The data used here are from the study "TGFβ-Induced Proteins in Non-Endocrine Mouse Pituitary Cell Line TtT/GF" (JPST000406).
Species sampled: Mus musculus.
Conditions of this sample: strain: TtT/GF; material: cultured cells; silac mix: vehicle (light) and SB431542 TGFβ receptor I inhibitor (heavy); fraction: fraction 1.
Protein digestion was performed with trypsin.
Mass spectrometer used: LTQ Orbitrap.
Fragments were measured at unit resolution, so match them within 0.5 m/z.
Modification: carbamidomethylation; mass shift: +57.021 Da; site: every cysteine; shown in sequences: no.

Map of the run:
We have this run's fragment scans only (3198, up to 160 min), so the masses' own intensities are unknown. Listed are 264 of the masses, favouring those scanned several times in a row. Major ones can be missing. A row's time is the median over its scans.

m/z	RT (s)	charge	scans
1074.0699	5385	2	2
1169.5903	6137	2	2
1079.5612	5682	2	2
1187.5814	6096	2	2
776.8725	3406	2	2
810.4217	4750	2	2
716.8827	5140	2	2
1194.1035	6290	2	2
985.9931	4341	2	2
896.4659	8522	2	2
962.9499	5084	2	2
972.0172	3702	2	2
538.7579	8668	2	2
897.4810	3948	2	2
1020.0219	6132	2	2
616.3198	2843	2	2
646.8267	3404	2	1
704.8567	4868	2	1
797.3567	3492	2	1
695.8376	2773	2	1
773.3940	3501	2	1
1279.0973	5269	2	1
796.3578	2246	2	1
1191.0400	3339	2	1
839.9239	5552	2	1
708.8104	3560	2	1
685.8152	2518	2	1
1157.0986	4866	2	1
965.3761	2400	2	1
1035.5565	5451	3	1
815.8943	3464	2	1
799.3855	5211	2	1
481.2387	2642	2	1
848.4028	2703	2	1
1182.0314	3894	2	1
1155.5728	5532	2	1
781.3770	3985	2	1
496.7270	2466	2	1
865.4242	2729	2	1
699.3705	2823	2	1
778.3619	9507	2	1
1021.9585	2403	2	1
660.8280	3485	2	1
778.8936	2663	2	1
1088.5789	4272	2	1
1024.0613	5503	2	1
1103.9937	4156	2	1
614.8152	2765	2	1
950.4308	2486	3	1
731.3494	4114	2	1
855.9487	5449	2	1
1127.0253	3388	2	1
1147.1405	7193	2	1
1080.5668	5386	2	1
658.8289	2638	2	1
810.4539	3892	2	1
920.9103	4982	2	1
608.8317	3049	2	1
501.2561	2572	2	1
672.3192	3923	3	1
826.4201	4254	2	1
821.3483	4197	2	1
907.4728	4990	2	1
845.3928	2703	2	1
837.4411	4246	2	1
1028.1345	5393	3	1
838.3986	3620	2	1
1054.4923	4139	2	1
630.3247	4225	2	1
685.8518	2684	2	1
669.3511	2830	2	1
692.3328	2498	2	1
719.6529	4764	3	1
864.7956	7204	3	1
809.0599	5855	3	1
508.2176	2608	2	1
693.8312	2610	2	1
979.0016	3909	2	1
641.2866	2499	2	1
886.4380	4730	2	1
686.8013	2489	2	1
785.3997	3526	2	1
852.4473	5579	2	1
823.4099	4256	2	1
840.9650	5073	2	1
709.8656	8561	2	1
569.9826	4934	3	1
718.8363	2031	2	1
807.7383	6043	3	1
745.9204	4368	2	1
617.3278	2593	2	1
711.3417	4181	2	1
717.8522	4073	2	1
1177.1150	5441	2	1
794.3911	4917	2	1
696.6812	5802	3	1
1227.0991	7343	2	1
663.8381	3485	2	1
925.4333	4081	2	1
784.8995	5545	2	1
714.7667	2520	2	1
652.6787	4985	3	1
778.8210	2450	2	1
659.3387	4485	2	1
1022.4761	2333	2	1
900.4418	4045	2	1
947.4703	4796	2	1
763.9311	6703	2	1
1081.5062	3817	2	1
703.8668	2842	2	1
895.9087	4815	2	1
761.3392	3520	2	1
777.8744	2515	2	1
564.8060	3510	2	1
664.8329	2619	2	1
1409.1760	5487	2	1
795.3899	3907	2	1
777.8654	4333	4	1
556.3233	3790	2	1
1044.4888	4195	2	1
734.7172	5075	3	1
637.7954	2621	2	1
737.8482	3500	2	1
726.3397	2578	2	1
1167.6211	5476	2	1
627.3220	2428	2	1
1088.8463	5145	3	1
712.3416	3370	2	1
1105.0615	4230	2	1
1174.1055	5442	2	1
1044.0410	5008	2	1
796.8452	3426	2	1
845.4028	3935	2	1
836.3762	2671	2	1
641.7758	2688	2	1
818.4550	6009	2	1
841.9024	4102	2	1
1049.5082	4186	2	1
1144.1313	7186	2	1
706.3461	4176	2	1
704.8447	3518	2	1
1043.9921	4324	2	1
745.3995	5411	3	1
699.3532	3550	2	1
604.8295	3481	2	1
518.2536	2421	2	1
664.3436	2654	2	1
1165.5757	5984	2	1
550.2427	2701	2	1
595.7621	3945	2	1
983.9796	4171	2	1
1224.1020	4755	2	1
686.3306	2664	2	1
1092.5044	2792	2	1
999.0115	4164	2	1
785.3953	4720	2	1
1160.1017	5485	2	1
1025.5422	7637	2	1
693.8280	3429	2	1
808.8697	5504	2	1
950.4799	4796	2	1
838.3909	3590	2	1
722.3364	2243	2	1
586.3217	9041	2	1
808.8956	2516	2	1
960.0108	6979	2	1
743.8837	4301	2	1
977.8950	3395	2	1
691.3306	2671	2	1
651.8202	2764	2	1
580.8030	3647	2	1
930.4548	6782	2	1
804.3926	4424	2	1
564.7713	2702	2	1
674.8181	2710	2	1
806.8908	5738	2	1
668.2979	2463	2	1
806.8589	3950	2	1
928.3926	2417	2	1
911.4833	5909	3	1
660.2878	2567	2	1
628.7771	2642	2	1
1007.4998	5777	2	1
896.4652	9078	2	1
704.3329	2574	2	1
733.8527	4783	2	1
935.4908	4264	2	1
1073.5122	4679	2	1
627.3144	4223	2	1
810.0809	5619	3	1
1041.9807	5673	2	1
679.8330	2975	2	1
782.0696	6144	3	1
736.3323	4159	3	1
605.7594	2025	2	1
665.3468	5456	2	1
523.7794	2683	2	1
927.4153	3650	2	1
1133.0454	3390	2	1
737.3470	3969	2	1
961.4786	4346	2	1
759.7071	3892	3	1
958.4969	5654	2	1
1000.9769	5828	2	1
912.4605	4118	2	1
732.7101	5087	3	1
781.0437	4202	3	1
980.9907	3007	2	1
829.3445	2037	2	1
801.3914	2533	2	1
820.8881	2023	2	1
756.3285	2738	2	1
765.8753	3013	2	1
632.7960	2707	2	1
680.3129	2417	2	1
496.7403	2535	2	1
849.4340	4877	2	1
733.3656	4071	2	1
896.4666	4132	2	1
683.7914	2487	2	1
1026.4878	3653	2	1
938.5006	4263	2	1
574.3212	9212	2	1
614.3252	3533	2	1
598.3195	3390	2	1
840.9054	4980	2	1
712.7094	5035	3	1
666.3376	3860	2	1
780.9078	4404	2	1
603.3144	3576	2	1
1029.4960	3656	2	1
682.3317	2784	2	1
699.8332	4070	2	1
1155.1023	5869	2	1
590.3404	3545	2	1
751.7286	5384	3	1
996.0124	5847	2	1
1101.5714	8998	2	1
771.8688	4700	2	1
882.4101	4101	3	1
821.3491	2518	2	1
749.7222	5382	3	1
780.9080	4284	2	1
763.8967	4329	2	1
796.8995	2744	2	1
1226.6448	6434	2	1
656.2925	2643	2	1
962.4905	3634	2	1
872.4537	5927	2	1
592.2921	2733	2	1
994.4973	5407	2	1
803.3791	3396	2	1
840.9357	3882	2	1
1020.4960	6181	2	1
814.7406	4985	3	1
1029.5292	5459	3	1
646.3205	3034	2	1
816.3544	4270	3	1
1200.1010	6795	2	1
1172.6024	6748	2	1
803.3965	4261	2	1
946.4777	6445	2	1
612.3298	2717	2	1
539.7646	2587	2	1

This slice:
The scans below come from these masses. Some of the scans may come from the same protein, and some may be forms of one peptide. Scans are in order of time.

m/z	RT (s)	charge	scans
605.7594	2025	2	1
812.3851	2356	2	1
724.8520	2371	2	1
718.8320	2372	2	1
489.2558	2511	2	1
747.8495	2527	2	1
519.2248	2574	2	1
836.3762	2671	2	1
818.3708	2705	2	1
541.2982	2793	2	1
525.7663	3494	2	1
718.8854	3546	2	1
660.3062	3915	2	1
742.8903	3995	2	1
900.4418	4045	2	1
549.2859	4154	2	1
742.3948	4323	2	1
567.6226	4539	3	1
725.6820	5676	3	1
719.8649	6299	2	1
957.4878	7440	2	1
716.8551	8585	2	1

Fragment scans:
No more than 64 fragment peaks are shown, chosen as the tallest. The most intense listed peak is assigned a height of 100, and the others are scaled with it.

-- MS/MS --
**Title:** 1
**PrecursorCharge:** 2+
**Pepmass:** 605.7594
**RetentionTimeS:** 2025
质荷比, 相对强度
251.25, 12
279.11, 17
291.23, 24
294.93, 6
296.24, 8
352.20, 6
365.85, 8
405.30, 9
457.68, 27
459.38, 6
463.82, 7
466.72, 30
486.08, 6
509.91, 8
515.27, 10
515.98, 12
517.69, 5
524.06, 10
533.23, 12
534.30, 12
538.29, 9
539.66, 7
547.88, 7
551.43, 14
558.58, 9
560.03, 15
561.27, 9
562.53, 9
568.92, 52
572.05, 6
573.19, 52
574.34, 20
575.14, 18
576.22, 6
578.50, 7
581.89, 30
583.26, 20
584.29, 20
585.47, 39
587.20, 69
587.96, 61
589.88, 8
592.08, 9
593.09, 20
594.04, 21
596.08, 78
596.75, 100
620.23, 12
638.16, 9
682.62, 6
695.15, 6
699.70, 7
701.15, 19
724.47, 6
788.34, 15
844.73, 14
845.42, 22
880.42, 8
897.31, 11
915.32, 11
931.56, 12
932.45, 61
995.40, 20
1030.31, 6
First choice: DYSGSQGGYDR[Label:13C(6)]
Confidence in the match: 99%
Source protein: RNA-binding protein 3 (Rbm3, O89086)
Annotation:
596.75 prec-H2O++
932.45 y9+
573.19 y5+
466.72 y9++
845.42 y8+
574.34 y5+ M+1
279.11 b2+
788.34 y7+
251.25 a2+
620.23 b6-H2O+
915.32 b9+
897.31 b9-H2O+
638.16 b6+
296.24 y2+
459.38 y3+
695.15 b7+
1030.31 b10+

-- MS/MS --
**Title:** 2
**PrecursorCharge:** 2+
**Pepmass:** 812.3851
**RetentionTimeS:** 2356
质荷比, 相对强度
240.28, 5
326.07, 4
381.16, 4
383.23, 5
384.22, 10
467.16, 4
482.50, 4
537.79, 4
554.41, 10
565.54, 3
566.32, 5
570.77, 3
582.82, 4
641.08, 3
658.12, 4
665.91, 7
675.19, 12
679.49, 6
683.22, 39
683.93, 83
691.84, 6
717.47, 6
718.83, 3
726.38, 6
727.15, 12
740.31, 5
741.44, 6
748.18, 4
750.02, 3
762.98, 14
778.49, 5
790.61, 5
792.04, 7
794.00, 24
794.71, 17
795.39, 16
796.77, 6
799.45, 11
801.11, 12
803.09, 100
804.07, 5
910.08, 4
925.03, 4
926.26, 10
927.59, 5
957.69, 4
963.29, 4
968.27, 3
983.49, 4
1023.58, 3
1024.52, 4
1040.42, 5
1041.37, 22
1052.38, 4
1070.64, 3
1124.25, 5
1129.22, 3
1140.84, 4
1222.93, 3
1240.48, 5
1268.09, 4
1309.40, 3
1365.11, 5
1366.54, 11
First choice: QEPEVNGGSGDAVSSGK[Label:13C(6)]
Confidence in the match: 99%
Source protein: Nuclear autoantigenic sperm protein (Nasp, Q99MD9)
Annotation:
803.09 prec-H2O++
683.93 y15++
1041.37 y12+
795.39 y9-H2O+
1366.54 y15+
384.22 y4+
554.41 y6+
679.49 b6-H2O+
566.32 b5-NH3+
1240.48 b13+
240.28 b2-H2O+
467.16 b4-NH3+
1024.52 y12-NH3+
1052.38 b11-H2O+
1023.58 y12-H2O+
570.77 y13++

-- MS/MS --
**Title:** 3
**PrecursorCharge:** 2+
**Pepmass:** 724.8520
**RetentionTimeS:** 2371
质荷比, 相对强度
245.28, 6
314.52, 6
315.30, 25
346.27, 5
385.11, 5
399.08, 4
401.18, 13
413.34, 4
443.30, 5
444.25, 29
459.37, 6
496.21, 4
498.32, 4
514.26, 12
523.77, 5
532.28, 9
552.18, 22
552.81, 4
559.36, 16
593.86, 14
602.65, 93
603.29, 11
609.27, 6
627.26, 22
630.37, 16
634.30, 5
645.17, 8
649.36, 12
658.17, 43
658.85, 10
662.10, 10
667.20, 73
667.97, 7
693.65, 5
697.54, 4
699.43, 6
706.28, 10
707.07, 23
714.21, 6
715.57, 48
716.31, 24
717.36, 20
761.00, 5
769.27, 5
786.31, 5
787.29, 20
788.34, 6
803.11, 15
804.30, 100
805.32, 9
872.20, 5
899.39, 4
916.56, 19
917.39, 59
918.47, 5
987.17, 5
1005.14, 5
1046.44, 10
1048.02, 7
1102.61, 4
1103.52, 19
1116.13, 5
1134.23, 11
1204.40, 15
First choice: DETGELSSADEK[Label:13C(6)]R[Label:13C(6)]
Confidence in the match: 99%
Source protein: Regulator of nonsense transcripts 1 (Upf1, Q9EPU0)
Annotation:
804.30 y7+
602.65 y11++
667.20 y12++
917.39 y8+
715.57 prec-H2O++
444.25 y3+
315.30 y2+
552.18 y10++
627.26 b6-H2O+
787.29 y7-NH3+
1103.52 y10+
559.36 y4+
630.37 y5+
1204.40 y11+
593.86 y11-H2O++
514.26 b5-H2O+
1134.23 b11+
1046.44 y9+
805.32 y7+ M+1
532.28 b5+
645.17 b6+
714.21 b7-H2O+
459.37 y8++
699.43 y6-H2O+
788.34 y7-NH3+ M+1
385.11 b4-H2O+
786.31 y7-H2O+
872.20 b9-H2O+
346.27 b3+
918.47 y8+ M+1
523.77 y9++
899.39 y8-H2O+

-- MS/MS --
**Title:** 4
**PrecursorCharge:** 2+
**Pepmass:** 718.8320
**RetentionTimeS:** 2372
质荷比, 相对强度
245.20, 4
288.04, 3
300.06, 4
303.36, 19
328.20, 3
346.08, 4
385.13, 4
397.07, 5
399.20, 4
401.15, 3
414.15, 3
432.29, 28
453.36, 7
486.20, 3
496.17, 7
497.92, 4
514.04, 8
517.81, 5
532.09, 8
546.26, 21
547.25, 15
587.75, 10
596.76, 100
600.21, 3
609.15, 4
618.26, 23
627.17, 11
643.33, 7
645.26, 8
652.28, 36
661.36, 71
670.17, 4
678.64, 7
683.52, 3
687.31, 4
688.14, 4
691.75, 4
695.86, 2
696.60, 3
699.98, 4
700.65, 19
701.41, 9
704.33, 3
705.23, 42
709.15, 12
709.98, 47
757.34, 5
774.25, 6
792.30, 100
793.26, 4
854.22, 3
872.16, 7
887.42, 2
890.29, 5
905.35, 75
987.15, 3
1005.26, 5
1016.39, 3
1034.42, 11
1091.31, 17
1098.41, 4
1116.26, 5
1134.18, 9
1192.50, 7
Against scan 3, the neutral mass is about 12.04 Da lighter. Shared peaks include scan 3's b3+, b5+ and b6+. Shifted by that mass: scan 3's y3+ to 432.29, y4+ to 547.25, y5+ to 618.26, y7+ to 792.30, y8+ to 905.35.
First choice: DETGELSSADEKR
Confidence in the match: 99%
Source protein: Regulator of nonsense transcripts 1 (Upf1, Q9EPU0)
Annotation:
792.30 y7+
596.76 y11++
905.35 y8+
661.36 y12++
709.98 prec-H2O++
705.23 y6+
652.28 y12-H2O++
432.29 y3+
618.26 y5+
546.26 y10++
1091.31 y10+
547.25 y4+
1034.42 y9+
627.17 b6-H2O+
587.75 y11-H2O++
532.09 b5+
514.04 b5-H2O+
645.26 b6+
1192.50 y11+
774.25 y7-H2O+
1005.26 b10+
1116.26 b11-H2O+
517.81 y9++
890.29 b9+
687.31 y6-H2O+
385.13 b4-H2O+
346.08 b3+
793.26 y7+ M+1
1016.39 y9-H2O+
414.15 y3-H2O+
600.21 y5-H2O+
887.42 y8-H2O+

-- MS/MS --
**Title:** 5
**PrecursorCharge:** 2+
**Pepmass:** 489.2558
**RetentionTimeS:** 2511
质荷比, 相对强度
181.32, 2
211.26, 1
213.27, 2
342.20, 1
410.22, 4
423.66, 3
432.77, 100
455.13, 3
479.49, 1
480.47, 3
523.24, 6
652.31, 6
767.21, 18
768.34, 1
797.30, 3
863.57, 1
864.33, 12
First choice: IPDEINDR[Label:13C(6)]
Confidence in the match: 99%
Source protein: Programmed cell death protein 10 (Pdcd10, Q8VE70)
Annotation:
432.77 y7++
767.21 y6+
864.33 y7+
652.31 y5+
523.24 y4+
410.22 y3+
797.30 b7+
480.47 prec-H2O++
423.66 y7-H2O++
455.13 b4+
768.34 y6+ M+1

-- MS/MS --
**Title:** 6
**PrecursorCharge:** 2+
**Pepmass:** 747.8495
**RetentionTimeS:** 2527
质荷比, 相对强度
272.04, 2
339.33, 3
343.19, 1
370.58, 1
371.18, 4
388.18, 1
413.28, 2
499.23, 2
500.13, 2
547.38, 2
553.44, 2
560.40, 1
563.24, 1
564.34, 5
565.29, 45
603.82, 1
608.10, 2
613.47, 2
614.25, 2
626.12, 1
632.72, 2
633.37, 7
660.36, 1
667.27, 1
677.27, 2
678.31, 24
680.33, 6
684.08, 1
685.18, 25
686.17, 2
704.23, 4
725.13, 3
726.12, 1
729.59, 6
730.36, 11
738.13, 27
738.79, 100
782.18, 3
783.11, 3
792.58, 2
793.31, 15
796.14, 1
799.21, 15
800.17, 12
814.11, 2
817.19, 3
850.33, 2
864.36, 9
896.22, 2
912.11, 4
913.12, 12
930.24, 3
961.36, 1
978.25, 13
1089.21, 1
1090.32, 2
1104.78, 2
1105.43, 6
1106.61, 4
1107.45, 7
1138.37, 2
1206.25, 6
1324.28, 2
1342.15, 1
First choice: QCVENADLPEGEK[Label:13C(6)]
Confidence in the match: 99%
Source protein: 26S proteasome non-ATPase regulatory subunit 1 (Psmd1, Q3TXS7)
Annotation:
738.79 prec-H2O++
565.29 y5+
685.18 b6-NH3+
678.31 y6+
793.31 y7+
799.21 b7-H2O+
978.25 y9+
864.36 y8+
1107.45 y10+
371.18 b3-NH3+
817.19 b7+
930.24 b8+
272.04 b2-NH3+
686.17 b6-NH3+ M+1

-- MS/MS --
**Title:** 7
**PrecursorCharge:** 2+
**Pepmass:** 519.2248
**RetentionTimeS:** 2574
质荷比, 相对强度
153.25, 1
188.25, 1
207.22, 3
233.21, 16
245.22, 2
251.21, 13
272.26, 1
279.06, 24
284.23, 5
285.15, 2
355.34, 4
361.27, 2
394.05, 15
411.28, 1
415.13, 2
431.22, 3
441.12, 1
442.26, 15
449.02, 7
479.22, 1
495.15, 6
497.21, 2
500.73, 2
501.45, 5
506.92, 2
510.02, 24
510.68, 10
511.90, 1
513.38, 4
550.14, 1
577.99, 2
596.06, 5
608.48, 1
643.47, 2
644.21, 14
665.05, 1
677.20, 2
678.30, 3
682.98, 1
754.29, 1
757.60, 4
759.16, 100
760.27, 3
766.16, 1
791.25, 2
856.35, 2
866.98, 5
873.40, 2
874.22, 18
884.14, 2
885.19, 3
First choice: YDDMASAMK[Label:13C(6)]
Confidence in the match: 99%
Source protein: 14-3-3 protein eta (Ywhah, P68510)
Annotation:
759.16 y7+
510.02 prec-H2O++
279.06 b2+
874.22 y8+
442.26 y4+
394.05 b3+
644.21 y6+
251.21 a2+
495.15 y5-H2O+
596.06 b5+
284.23 y2+
513.38 y5+
355.34 y3+
885.19 b8+
760.27 y7+ M+1

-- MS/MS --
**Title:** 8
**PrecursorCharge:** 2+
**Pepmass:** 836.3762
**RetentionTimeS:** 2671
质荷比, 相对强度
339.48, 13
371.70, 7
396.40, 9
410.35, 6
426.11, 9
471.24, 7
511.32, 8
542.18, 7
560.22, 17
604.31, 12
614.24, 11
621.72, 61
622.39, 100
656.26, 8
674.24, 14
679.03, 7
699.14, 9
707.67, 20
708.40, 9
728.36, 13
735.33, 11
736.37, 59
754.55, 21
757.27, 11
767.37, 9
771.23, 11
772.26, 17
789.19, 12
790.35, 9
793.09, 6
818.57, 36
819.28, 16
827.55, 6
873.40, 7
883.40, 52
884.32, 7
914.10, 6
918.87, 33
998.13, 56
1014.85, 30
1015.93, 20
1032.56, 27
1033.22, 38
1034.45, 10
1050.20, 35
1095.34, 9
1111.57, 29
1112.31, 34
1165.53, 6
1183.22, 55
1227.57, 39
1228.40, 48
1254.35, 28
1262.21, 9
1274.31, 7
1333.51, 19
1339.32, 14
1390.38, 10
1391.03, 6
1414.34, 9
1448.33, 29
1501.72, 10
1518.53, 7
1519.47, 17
First choice: GTVCAANDFNPDADAK[Label:13C(6)]
Confidence in the match: 99%
Source protein: Annexin A6 (Anxa6, P14824)
Annotation:
622.39 y6+
736.37 y7+
998.13 y9+
1183.22 y11+
883.40 y8+
1033.22 b10-NH3+
1050.20 b10+
1112.31 y10+
1448.33 b14+
1254.35 y12+
707.67 y13++
1333.51 b13+
1519.47 b15+
560.22 b6+
772.26 b8-NH3+
674.24 b7+
789.19 b8+
771.23 b8-H2O+
757.27 y14++
1262.21 b12+
1095.34 y10-NH3+
1414.34 y13+
656.26 b7-H2O+
471.24 b5-H2O+
884.32 y8+ M+1
542.18 b6-H2O+
1165.53 y11-H2O+

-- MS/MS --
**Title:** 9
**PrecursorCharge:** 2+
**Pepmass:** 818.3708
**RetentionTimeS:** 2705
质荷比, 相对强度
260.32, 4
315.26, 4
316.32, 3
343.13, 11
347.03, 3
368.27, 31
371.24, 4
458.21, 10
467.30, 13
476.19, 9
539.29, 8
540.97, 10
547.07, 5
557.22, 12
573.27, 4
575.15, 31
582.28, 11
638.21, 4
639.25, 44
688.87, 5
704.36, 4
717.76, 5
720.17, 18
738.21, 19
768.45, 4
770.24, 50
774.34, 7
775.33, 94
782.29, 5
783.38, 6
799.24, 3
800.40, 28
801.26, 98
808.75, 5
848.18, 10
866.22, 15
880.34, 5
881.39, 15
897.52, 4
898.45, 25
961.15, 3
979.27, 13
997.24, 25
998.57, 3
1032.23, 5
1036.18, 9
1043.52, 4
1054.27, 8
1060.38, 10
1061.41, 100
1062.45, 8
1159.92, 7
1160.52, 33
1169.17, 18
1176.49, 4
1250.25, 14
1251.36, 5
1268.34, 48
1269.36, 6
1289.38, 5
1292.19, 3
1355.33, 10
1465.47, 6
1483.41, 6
First choice: SGDSEVYQMGDVSQK[Label:13C(6)]
Confidence in the match: 99%
Source protein: Single-stranded DNA-binding protein, mitochondrial (Ssbp1, Q9CYR0)
Annotation:
1061.41 y9+
775.33 y14++
770.24 y7+
1268.34 b12+
639.25 y6+
1160.52 y10+
575.15 b6+
368.27 y3+
997.24 b9+
898.45 y8+
738.21 b7+
1169.17 b11+
720.17 b7-H2O+
881.39 y8-NH3+
866.22 b8+
1250.25 b12-H2O+
467.30 y4+
979.27 b9-H2O+
557.22 b6-H2O+
582.28 y5+
848.18 b8-H2O+
1355.33 b13+
458.21 b5-H2O+
476.19 b5+
1036.18 b10-H2O+
1054.27 b10+
1062.45 y9+ M+1
1483.41 b14+
1269.36 b12+ M+1
1465.47 b14-H2O+
547.07 a6+
880.34 y8-H2O+
1289.38 y11+
688.87 y12++
1043.52 y9-H2O+
347.03 b4+

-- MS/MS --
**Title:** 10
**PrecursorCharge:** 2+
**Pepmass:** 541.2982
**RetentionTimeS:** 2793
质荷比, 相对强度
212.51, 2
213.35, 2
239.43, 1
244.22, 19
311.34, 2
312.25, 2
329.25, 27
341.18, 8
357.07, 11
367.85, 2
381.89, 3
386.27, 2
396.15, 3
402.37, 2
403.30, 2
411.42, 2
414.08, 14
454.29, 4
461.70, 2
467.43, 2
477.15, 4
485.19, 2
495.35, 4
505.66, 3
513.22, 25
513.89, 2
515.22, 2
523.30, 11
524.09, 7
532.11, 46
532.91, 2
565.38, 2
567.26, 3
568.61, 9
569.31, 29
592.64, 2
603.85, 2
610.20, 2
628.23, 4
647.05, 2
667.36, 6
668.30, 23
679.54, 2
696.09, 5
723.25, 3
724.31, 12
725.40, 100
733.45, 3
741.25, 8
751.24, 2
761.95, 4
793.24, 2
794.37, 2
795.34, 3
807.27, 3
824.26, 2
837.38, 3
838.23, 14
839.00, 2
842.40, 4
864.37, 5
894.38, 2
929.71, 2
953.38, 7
First choice: AGDLGVDLTSK[Label:13C(6)]
Confidence in the match: 99%
Source protein: Electron transfer flavoprotein subunit beta (Etfb, Q9DCW4)
Annotation:
725.40 y7+
532.11 prec-H2O++
569.31 y5+
329.25 a4+
513.22 b6+
668.30 y6+
244.22 b3+
414.08 b5+
724.31 b8-NH3+
357.07 b4+
341.18 y3+
741.25 b8+
953.38 y9+
495.35 b6-H2O+
454.29 y4+
842.40 b9+
477.15 y9++
628.23 b7+
505.66 y10++
396.15 b5-H2O+
723.25 b8-H2O+
485.19 a6+

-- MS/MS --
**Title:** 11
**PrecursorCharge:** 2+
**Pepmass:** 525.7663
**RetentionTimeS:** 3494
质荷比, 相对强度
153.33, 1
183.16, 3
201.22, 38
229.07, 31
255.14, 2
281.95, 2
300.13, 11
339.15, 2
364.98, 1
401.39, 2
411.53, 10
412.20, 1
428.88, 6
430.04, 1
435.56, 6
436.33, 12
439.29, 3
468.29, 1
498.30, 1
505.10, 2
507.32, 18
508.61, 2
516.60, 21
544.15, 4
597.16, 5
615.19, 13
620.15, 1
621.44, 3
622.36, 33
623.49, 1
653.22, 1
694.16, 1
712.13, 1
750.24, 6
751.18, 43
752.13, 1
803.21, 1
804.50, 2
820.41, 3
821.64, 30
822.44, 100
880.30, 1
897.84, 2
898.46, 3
First choice: DLAEDAPWK[Label:13C(6)]
Confidence in the match: 99%
Source protein: Filamin-A (Flna, Q8BTM8) (or a close relative)
Annotation:
822.44 y7+
751.18 y6+
201.22 a2+
622.36 y5+
229.07 b2+
516.60 prec-H2O++
507.32 y4+
615.19 b6+
436.33 y3+
300.13 b3+
411.53 y7++
597.16 b6-H2O+
544.15 b5+
898.46 b8+
339.15 y2+
752.13 y6+ M+1
623.49 y5+ M+1

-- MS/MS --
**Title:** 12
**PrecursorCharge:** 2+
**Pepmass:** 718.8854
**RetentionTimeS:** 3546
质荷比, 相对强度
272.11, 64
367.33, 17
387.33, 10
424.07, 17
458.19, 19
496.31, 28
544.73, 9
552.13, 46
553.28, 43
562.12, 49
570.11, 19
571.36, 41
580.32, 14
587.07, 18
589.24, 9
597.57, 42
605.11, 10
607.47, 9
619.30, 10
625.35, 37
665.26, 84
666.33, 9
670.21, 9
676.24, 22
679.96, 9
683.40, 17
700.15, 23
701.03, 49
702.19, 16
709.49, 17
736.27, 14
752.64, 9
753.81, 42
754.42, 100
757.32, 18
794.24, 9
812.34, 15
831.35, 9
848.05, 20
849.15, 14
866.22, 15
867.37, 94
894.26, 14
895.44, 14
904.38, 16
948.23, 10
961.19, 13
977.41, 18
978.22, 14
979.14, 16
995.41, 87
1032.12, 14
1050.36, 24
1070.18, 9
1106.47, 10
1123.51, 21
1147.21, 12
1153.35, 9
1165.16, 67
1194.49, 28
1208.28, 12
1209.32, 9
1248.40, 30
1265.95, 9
First choice: ELAQQIEEETIK[Label:13C(6)]
Confidence in the match: 99%
Source protein: Probable ATP-dependent RNA helicase DDX23 (Ddx23, D3Z0M9)
Annotation:
754.42 y6+
867.37 y7+
995.41 y8+
665.26 b6-H2O+
562.12 y9++
552.13 b5-H2O+
597.57 y10++
625.35 y5+
496.31 y4+
1194.49 y10+
1123.51 y9+
570.11 b5+
977.41 y8-H2O+
683.40 b6+
424.07 b4-H2O+
367.33 y3+
812.34 b7+
736.27 y6-H2O+
978.22 y8-H2O+ M+1
1106.47 y9-NH3+
666.33 b6-H2O+ M+1
794.24 b7-H2O+
1153.35 b10-H2O+

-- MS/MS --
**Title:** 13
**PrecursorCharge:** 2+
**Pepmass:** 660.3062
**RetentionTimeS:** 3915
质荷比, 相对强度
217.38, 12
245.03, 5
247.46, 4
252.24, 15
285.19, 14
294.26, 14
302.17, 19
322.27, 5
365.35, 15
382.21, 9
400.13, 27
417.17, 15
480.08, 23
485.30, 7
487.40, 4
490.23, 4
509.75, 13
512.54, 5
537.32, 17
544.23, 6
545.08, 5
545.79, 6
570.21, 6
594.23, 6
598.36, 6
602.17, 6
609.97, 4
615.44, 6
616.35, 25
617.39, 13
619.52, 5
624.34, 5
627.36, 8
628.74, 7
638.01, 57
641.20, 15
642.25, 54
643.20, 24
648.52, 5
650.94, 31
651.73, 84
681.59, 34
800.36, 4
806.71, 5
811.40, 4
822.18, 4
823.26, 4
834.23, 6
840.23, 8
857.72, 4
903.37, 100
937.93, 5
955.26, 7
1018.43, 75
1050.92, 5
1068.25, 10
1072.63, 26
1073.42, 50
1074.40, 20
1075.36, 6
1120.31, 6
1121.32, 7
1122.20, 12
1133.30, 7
First choice: WDDPYYDIAR[Label:13C(6)]
Confidence in the match: 99%
Source protein: Rho GTPase-activating protein 1 (Arhgap1, Q5FWK3)
Annotation:
903.37 y7+
1018.43 y8+
650.94 prec-H2O++
400.13 b3-NH3+
480.08 y4+
302.17 b2+
417.17 b3+
252.24 y2+
365.35 y3+
509.75 y8++
1068.25 b8+
840.23 b6+
955.26 b7+
1121.32 b9-H2O+
322.27 y5++
822.18 b6-H2O+

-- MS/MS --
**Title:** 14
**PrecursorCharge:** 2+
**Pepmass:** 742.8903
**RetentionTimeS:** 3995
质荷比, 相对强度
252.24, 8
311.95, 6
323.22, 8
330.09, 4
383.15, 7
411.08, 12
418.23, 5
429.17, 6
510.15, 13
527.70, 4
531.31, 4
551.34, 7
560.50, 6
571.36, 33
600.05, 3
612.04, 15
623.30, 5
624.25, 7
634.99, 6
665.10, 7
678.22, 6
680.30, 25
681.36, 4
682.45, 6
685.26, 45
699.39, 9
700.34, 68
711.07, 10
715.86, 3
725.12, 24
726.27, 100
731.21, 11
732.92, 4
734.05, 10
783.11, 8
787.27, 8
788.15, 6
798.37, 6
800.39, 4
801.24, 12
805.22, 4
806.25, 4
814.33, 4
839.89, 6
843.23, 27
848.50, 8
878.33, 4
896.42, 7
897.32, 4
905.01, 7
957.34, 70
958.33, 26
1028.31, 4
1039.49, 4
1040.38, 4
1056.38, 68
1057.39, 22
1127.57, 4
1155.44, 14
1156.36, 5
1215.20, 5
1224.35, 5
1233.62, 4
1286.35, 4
First choice: ESLVVNYEDLAAR[Label:13C(6)]
Confidence in the match: 99%
Source protein: DNA replication licensing factor MCM2 (Mcm2, P97310)
Annotation:
957.34 y8+
1056.38 y9+
843.23 y7+
958.33 y8+ M+1
680.30 y6+
1057.39 y9+ M+1
1155.44 y10+
510.15 b5-H2O+
411.08 b4-H2O+
734.05 prec-H2O++
323.22 y3+
787.27 b7-H2O+
551.34 y5+
624.25 b6-H2O+
678.22 y12++
311.95 b3-H2O+
429.17 b4+
418.23 y4-H2O+
1156.36 y10+ M+1
1233.62 b11+
330.09 b3+
805.22 b7+
681.36 y6+ M+1
1039.49 y9-NH3+

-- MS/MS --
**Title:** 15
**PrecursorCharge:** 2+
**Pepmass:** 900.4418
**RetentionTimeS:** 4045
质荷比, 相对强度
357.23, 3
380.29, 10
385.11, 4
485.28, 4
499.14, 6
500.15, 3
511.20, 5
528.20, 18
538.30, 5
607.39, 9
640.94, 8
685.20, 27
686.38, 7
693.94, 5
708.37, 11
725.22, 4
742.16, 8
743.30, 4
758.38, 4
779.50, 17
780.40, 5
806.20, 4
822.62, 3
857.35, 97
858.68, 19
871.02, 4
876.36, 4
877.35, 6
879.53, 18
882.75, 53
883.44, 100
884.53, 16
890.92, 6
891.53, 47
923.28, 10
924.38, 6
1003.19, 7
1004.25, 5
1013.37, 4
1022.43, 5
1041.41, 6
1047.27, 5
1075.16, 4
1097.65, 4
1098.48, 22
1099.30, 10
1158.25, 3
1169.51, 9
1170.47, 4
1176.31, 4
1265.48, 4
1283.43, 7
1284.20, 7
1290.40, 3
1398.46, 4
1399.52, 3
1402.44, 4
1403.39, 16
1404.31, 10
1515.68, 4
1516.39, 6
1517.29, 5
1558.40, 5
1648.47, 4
First choice: QLCDNAGFDATNILNK[Label:13C(6)]
Confidence in the match: 99%
Source protein: T-complex protein 1 subunit eta (Cct7, P80313)
Annotation:
891.53 prec-H2O++
685.20 b6-NH3+
1098.48 y10+
779.50 y7+
1403.39 b13-NH3+
708.37 y6+
1099.30 y10+ M+1
1404.31 b13-NH3+ M+1
380.29 y3+
1169.51 y11+
607.39 y5+
742.16 b7-NH3+
686.38 b6-NH3+ M+1
1003.19 b9-H2O+
1041.41 y9+
877.35 y8-NH3+
499.14 b4-H2O+
780.40 y7+ M+1
385.11 b3-NH3+
1515.68 b14-H2O+
1176.31 b11-NH3+
1402.44 b13-H2O+
1170.47 y11+ M+1
876.36 y8-H2O+
743.30 b7-NH3+ M+1
1265.48 y12-H2O+
1290.40 b12-NH3+

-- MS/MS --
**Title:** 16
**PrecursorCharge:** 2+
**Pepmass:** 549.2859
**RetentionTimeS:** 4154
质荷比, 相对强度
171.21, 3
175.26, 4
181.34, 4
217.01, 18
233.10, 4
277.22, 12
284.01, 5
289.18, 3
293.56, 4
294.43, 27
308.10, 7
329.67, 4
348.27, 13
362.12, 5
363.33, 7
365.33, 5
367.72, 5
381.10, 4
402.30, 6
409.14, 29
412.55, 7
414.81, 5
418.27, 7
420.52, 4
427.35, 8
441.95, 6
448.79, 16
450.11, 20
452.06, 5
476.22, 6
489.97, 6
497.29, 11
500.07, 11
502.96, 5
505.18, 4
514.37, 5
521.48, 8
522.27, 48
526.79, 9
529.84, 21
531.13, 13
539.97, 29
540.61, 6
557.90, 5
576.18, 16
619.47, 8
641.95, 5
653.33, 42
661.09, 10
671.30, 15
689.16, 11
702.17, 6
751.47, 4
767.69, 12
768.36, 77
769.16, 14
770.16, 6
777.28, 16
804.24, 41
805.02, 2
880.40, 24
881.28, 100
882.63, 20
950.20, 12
First choice: SELDMLDIR[Label:13C(6)]
Confidence in the match: 99%
Source protein: Annexin A6 (Anxa6, P14824)
Annotation:
881.28 y7+
768.36 y6+
522.27 y4+
653.33 y5+
804.24 b7+
409.14 y3+
217.01 b2+
576.18 b5+
671.30 b6-H2O+
769.16 y6+ M+1
277.22 y2-NH3+
689.16 b6+

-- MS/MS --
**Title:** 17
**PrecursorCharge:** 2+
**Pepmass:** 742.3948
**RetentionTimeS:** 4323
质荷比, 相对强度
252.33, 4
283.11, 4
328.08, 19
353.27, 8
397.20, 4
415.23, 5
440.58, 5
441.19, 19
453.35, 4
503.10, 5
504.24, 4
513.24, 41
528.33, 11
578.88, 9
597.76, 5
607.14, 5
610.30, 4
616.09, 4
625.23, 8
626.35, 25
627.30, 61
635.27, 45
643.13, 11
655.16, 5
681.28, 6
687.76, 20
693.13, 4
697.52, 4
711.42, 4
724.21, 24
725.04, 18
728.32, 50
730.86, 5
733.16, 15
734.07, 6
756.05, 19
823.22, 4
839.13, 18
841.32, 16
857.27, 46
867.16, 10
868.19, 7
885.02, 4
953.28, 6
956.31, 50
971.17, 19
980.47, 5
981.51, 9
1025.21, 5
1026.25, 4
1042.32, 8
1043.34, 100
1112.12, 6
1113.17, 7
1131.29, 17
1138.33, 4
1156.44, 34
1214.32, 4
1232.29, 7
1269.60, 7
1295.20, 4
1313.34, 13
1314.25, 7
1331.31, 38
First choice: DVLLSDLTNCTVK[Label:13C(6)]
Confidence in the match: 99%
Source protein: Tubulin-specific chaperone C (Tbcc, Q8VCN9)
Annotation:
1043.34 y9+
627.30 y5+
956.31 y8+
728.32 y6+
857.27 b8+
635.27 y11++
513.24 y4+
1331.31 b12+
1156.44 y10+
626.35 y11-H2O++
971.17 b9+
756.05 b7+
441.19 b4+
328.08 b3+
839.13 b8-H2O+
1131.29 b10+
841.32 y7+
733.16 prec-H2O++
1313.34 b12-H2O+
528.33 b5+
643.13 b6+
578.88 y10++
625.23 b6-H2O+
353.27 y3+
1232.29 b11+
1314.25 b12-H2O+ M+1
1269.60 y11+
953.28 b9-H2O+
1025.21 y9-H2O+
823.22 y7-H2O+
1214.32 b11-H2O+
1138.33 y10-H2O+

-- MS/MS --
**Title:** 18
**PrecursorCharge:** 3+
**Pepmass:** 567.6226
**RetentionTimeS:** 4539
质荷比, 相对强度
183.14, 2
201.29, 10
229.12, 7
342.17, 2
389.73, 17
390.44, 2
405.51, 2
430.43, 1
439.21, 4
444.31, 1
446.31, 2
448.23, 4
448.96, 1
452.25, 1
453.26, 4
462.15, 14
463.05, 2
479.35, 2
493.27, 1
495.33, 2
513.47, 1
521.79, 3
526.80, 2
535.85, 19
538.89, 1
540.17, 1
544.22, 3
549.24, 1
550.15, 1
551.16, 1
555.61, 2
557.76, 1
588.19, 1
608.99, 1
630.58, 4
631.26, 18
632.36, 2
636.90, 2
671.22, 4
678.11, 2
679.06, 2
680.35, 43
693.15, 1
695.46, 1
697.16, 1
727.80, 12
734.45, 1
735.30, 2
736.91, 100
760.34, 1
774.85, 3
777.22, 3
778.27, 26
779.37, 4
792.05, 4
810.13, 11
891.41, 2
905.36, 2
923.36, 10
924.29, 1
First choice: DLISHDELFSDIYK[Label:13C(6)]
Confidence in the match: 99%
Source protein: Translationally-controlled tumor protein (Tpt1, P63028)
Annotation:
736.91 y12++
680.35 y11++
778.27 y6+
535.85 b9++
631.26 y5+
389.73 y6++
462.15 b8++
727.80 y12-H2O++
923.36 b8+
229.12 b2+
779.37 y6+ M+1
453.26 b8-H2O++
671.22 y11-H2O++
544.22 y4+
774.85 b13++
405.51 b7++
891.41 y7+
905.36 b8-H2O+
526.80 b9-H2O++
632.36 y5+ M+1
924.29 b8+ M+1

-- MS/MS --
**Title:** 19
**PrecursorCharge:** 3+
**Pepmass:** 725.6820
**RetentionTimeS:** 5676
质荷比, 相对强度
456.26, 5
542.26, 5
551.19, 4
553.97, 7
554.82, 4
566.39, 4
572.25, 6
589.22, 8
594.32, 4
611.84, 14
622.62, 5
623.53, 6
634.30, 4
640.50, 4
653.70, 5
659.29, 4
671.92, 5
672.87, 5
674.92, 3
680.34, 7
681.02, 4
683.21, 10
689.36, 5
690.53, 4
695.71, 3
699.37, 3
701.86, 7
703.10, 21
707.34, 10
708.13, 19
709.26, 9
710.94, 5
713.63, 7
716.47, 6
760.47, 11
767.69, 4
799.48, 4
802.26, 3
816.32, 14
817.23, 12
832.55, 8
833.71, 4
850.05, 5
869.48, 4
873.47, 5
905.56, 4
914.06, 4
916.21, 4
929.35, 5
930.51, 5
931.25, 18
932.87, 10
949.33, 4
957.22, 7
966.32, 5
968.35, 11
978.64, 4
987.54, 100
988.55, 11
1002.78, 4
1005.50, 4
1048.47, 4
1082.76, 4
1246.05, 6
First choice: NSEQIMEVGEELINDYASK[Label:13C(6)]
Confidence in the match: 99%
Source protein: ER membrane protein complex subunit 2 (Emc2, Q9CRD2)
Annotation:
987.54 y17++
703.10 y6+ or b6+
931.25 b8+
816.32 y7+
968.35 b17++
932.87 b16++
589.22 y5+
929.35 y8+
594.32 y10++
802.26 y14++

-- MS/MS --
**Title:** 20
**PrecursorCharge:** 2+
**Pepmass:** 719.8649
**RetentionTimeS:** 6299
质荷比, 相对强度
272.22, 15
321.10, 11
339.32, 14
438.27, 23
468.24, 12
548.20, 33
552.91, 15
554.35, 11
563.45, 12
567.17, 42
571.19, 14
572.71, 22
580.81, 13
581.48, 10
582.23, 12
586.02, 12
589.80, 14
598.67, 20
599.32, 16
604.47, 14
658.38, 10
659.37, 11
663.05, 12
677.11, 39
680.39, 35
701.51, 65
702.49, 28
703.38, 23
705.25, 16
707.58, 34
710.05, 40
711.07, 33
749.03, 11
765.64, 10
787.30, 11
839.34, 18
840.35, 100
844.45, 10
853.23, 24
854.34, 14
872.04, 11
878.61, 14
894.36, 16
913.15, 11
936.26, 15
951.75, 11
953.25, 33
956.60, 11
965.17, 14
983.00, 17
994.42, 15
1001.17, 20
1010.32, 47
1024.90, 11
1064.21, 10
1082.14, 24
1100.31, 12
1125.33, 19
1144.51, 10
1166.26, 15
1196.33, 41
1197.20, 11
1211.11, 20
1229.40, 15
First choice: EIADGLCLEVEGK[Label:13C(6)]
Confidence in the match: 99%
Source protein: Translationally-controlled tumor protein (Tpt1, P63028)
Annotation:
840.35 y7+
1010.32 y9+
567.17 y5+
1196.33 y11+
680.39 y6+
953.25 y8+
438.27 y4+
1001.17 b9+
598.67 y11++
1125.33 y10+
1229.40 b11+
936.26 y8-NH3+
1100.31 b10+
872.04 b8+
1197.20 y11+ M+1
321.10 y3-H2O+

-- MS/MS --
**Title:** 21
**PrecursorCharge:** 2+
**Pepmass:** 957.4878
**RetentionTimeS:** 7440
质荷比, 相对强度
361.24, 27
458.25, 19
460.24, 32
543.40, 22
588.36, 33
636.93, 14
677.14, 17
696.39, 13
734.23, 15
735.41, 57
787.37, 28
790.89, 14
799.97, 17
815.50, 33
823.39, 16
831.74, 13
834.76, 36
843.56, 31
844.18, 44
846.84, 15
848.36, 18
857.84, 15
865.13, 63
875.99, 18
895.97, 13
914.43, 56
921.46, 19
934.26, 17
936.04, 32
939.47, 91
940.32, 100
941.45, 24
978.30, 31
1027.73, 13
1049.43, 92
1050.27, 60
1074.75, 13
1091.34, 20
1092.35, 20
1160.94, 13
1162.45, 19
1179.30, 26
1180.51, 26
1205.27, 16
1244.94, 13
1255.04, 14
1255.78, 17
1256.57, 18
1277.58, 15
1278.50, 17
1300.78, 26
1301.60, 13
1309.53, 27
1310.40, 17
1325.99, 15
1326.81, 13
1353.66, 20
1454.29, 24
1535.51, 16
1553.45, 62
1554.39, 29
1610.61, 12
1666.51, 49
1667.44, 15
First choice: DISCEFLSNIFQVLTK
Confidence in the match: 99%
Source protein: Protein SAAL1 (Saal1, Q9D2C2)
Annotation:
1049.43 y9+
865.13 b7+
1553.45 b13+
1050.27 y9+ M+1
735.41 y6+
1666.51 b14+
588.36 y5+
460.24 y4+
843.56 y14++
1554.39 b13+ M+1
1309.53 y11+
361.24 y3+
1179.30 b10+
1454.29 b12+
1162.45 y10+
848.36 y7+
1310.40 y11+ M+1
934.26 b8-H2O+
799.97 y13++
1535.51 b13-H2O+
734.23 b6-H2O+
1667.44 b14+ M+1

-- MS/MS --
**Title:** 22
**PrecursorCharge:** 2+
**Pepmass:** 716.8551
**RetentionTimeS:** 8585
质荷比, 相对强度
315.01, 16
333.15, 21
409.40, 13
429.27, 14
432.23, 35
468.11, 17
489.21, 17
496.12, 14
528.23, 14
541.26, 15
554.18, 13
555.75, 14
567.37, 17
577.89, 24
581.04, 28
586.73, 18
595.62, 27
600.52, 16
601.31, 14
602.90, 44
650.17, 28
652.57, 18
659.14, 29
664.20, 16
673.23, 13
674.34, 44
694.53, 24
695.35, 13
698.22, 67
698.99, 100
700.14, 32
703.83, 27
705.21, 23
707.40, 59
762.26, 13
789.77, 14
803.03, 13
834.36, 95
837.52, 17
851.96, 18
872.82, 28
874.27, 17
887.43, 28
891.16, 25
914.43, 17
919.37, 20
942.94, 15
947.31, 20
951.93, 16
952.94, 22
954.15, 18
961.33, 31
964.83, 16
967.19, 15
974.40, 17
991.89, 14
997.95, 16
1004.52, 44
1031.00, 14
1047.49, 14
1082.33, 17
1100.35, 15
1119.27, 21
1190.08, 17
Relative to scan 20, this peptide measures about 6.02 Da lighter. Moved by the same mass: that scan's y4+ to 432.23, y6+ to 674.34, y7+ to 834.36, y8+ to 947.31, y9+ to 1004.52.
First choice: EIADGLCLEVEGK
Confidence in the match: 99%
Source protein: Translationally-controlled tumor protein (Tpt1, P63028)
Annotation:
834.36 y7+
707.40 prec-H2O++
674.34 y6+
1004.52 y9+
432.23 y4+
333.15 y3+
947.31 y8+
468.11 b5-H2O+
429.27 b4+

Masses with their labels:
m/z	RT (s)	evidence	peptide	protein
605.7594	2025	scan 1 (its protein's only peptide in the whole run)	DYSGSQGGYDR[Label:13C(6)]	Rbm3 (rests on one peptide)
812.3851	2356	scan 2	QEPEVNGGSGDAVSSGK[Label:13C(6)]	Nasp
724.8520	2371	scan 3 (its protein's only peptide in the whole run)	DETGELSSADEK[Label:13C(6)]R[Label:13C(6)]	Upf1 (rests on one peptide)
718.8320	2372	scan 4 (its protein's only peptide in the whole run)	DETGELSSADEKR	Upf1 (rests on one peptide)
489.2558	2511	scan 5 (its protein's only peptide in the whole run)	IPDEINDR[Label:13C(6)]	Pdcd10 (rests on one peptide)
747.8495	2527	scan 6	QCVENADLPEGEK[Label:13C(6)]	Psmd1
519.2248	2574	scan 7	YDDMASAMK[Label:13C(6)]	Ywhah
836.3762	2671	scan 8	GTVCAANDFNPDADAK[Label:13C(6)]	Anxa6
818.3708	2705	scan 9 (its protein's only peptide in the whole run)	SGDSEVYQMGDVSQK[Label:13C(6)]	Ssbp1 (rests on one peptide)
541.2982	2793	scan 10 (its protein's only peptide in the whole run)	AGDLGVDLTSK[Label:13C(6)]	Etfb (rests on one peptide)
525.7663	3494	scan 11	DLAEDAPWK[Label:13C(6)]	Flna (or a close relative)
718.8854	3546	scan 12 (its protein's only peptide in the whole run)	ELAQQIEEETIK[Label:13C(6)]	Ddx23 (rests on one peptide)
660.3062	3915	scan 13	WDDPYYDIAR[Label:13C(6)]	Arhgap1
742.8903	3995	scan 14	ESLVVNYEDLAAR[Label:13C(6)]	Mcm2
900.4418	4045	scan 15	QLCDNAGFDATNILNK[Label:13C(6)]	Cct7
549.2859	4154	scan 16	SELDMLDIR[Label:13C(6)]	Anxa6
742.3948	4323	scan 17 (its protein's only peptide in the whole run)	DVLLSDLTNCTVK[Label:13C(6)]	Tbcc (rests on one peptide)
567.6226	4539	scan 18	DLISHDELFSDIYK[Label:13C(6)]	Tpt1
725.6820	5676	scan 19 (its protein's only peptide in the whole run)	NSEQIMEVGEELINDYASK[Label:13C(6)]	Emc2 (rests on one peptide)
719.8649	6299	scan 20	EIADGLCLEVEGK[Label:13C(6)]	Tpt1
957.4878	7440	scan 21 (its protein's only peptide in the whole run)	DISCEFLSNIFQVLTK	Saal1 (rests on one peptide)
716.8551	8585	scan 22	EIADGLCLEVEGK	Tpt1

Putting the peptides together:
- Scans 8 and 16: 2 peptides of Annexin A6 (Anxa6, P14824). These scans cover residues 282-290 and 355-370 of its 673 residues.
- Scans 18, 20 and 22: 2 peptides of Translationally-controlled tumor protein (Tpt1, P63028). These scans cover residues 6-19 and 22-34 of its 172 residues.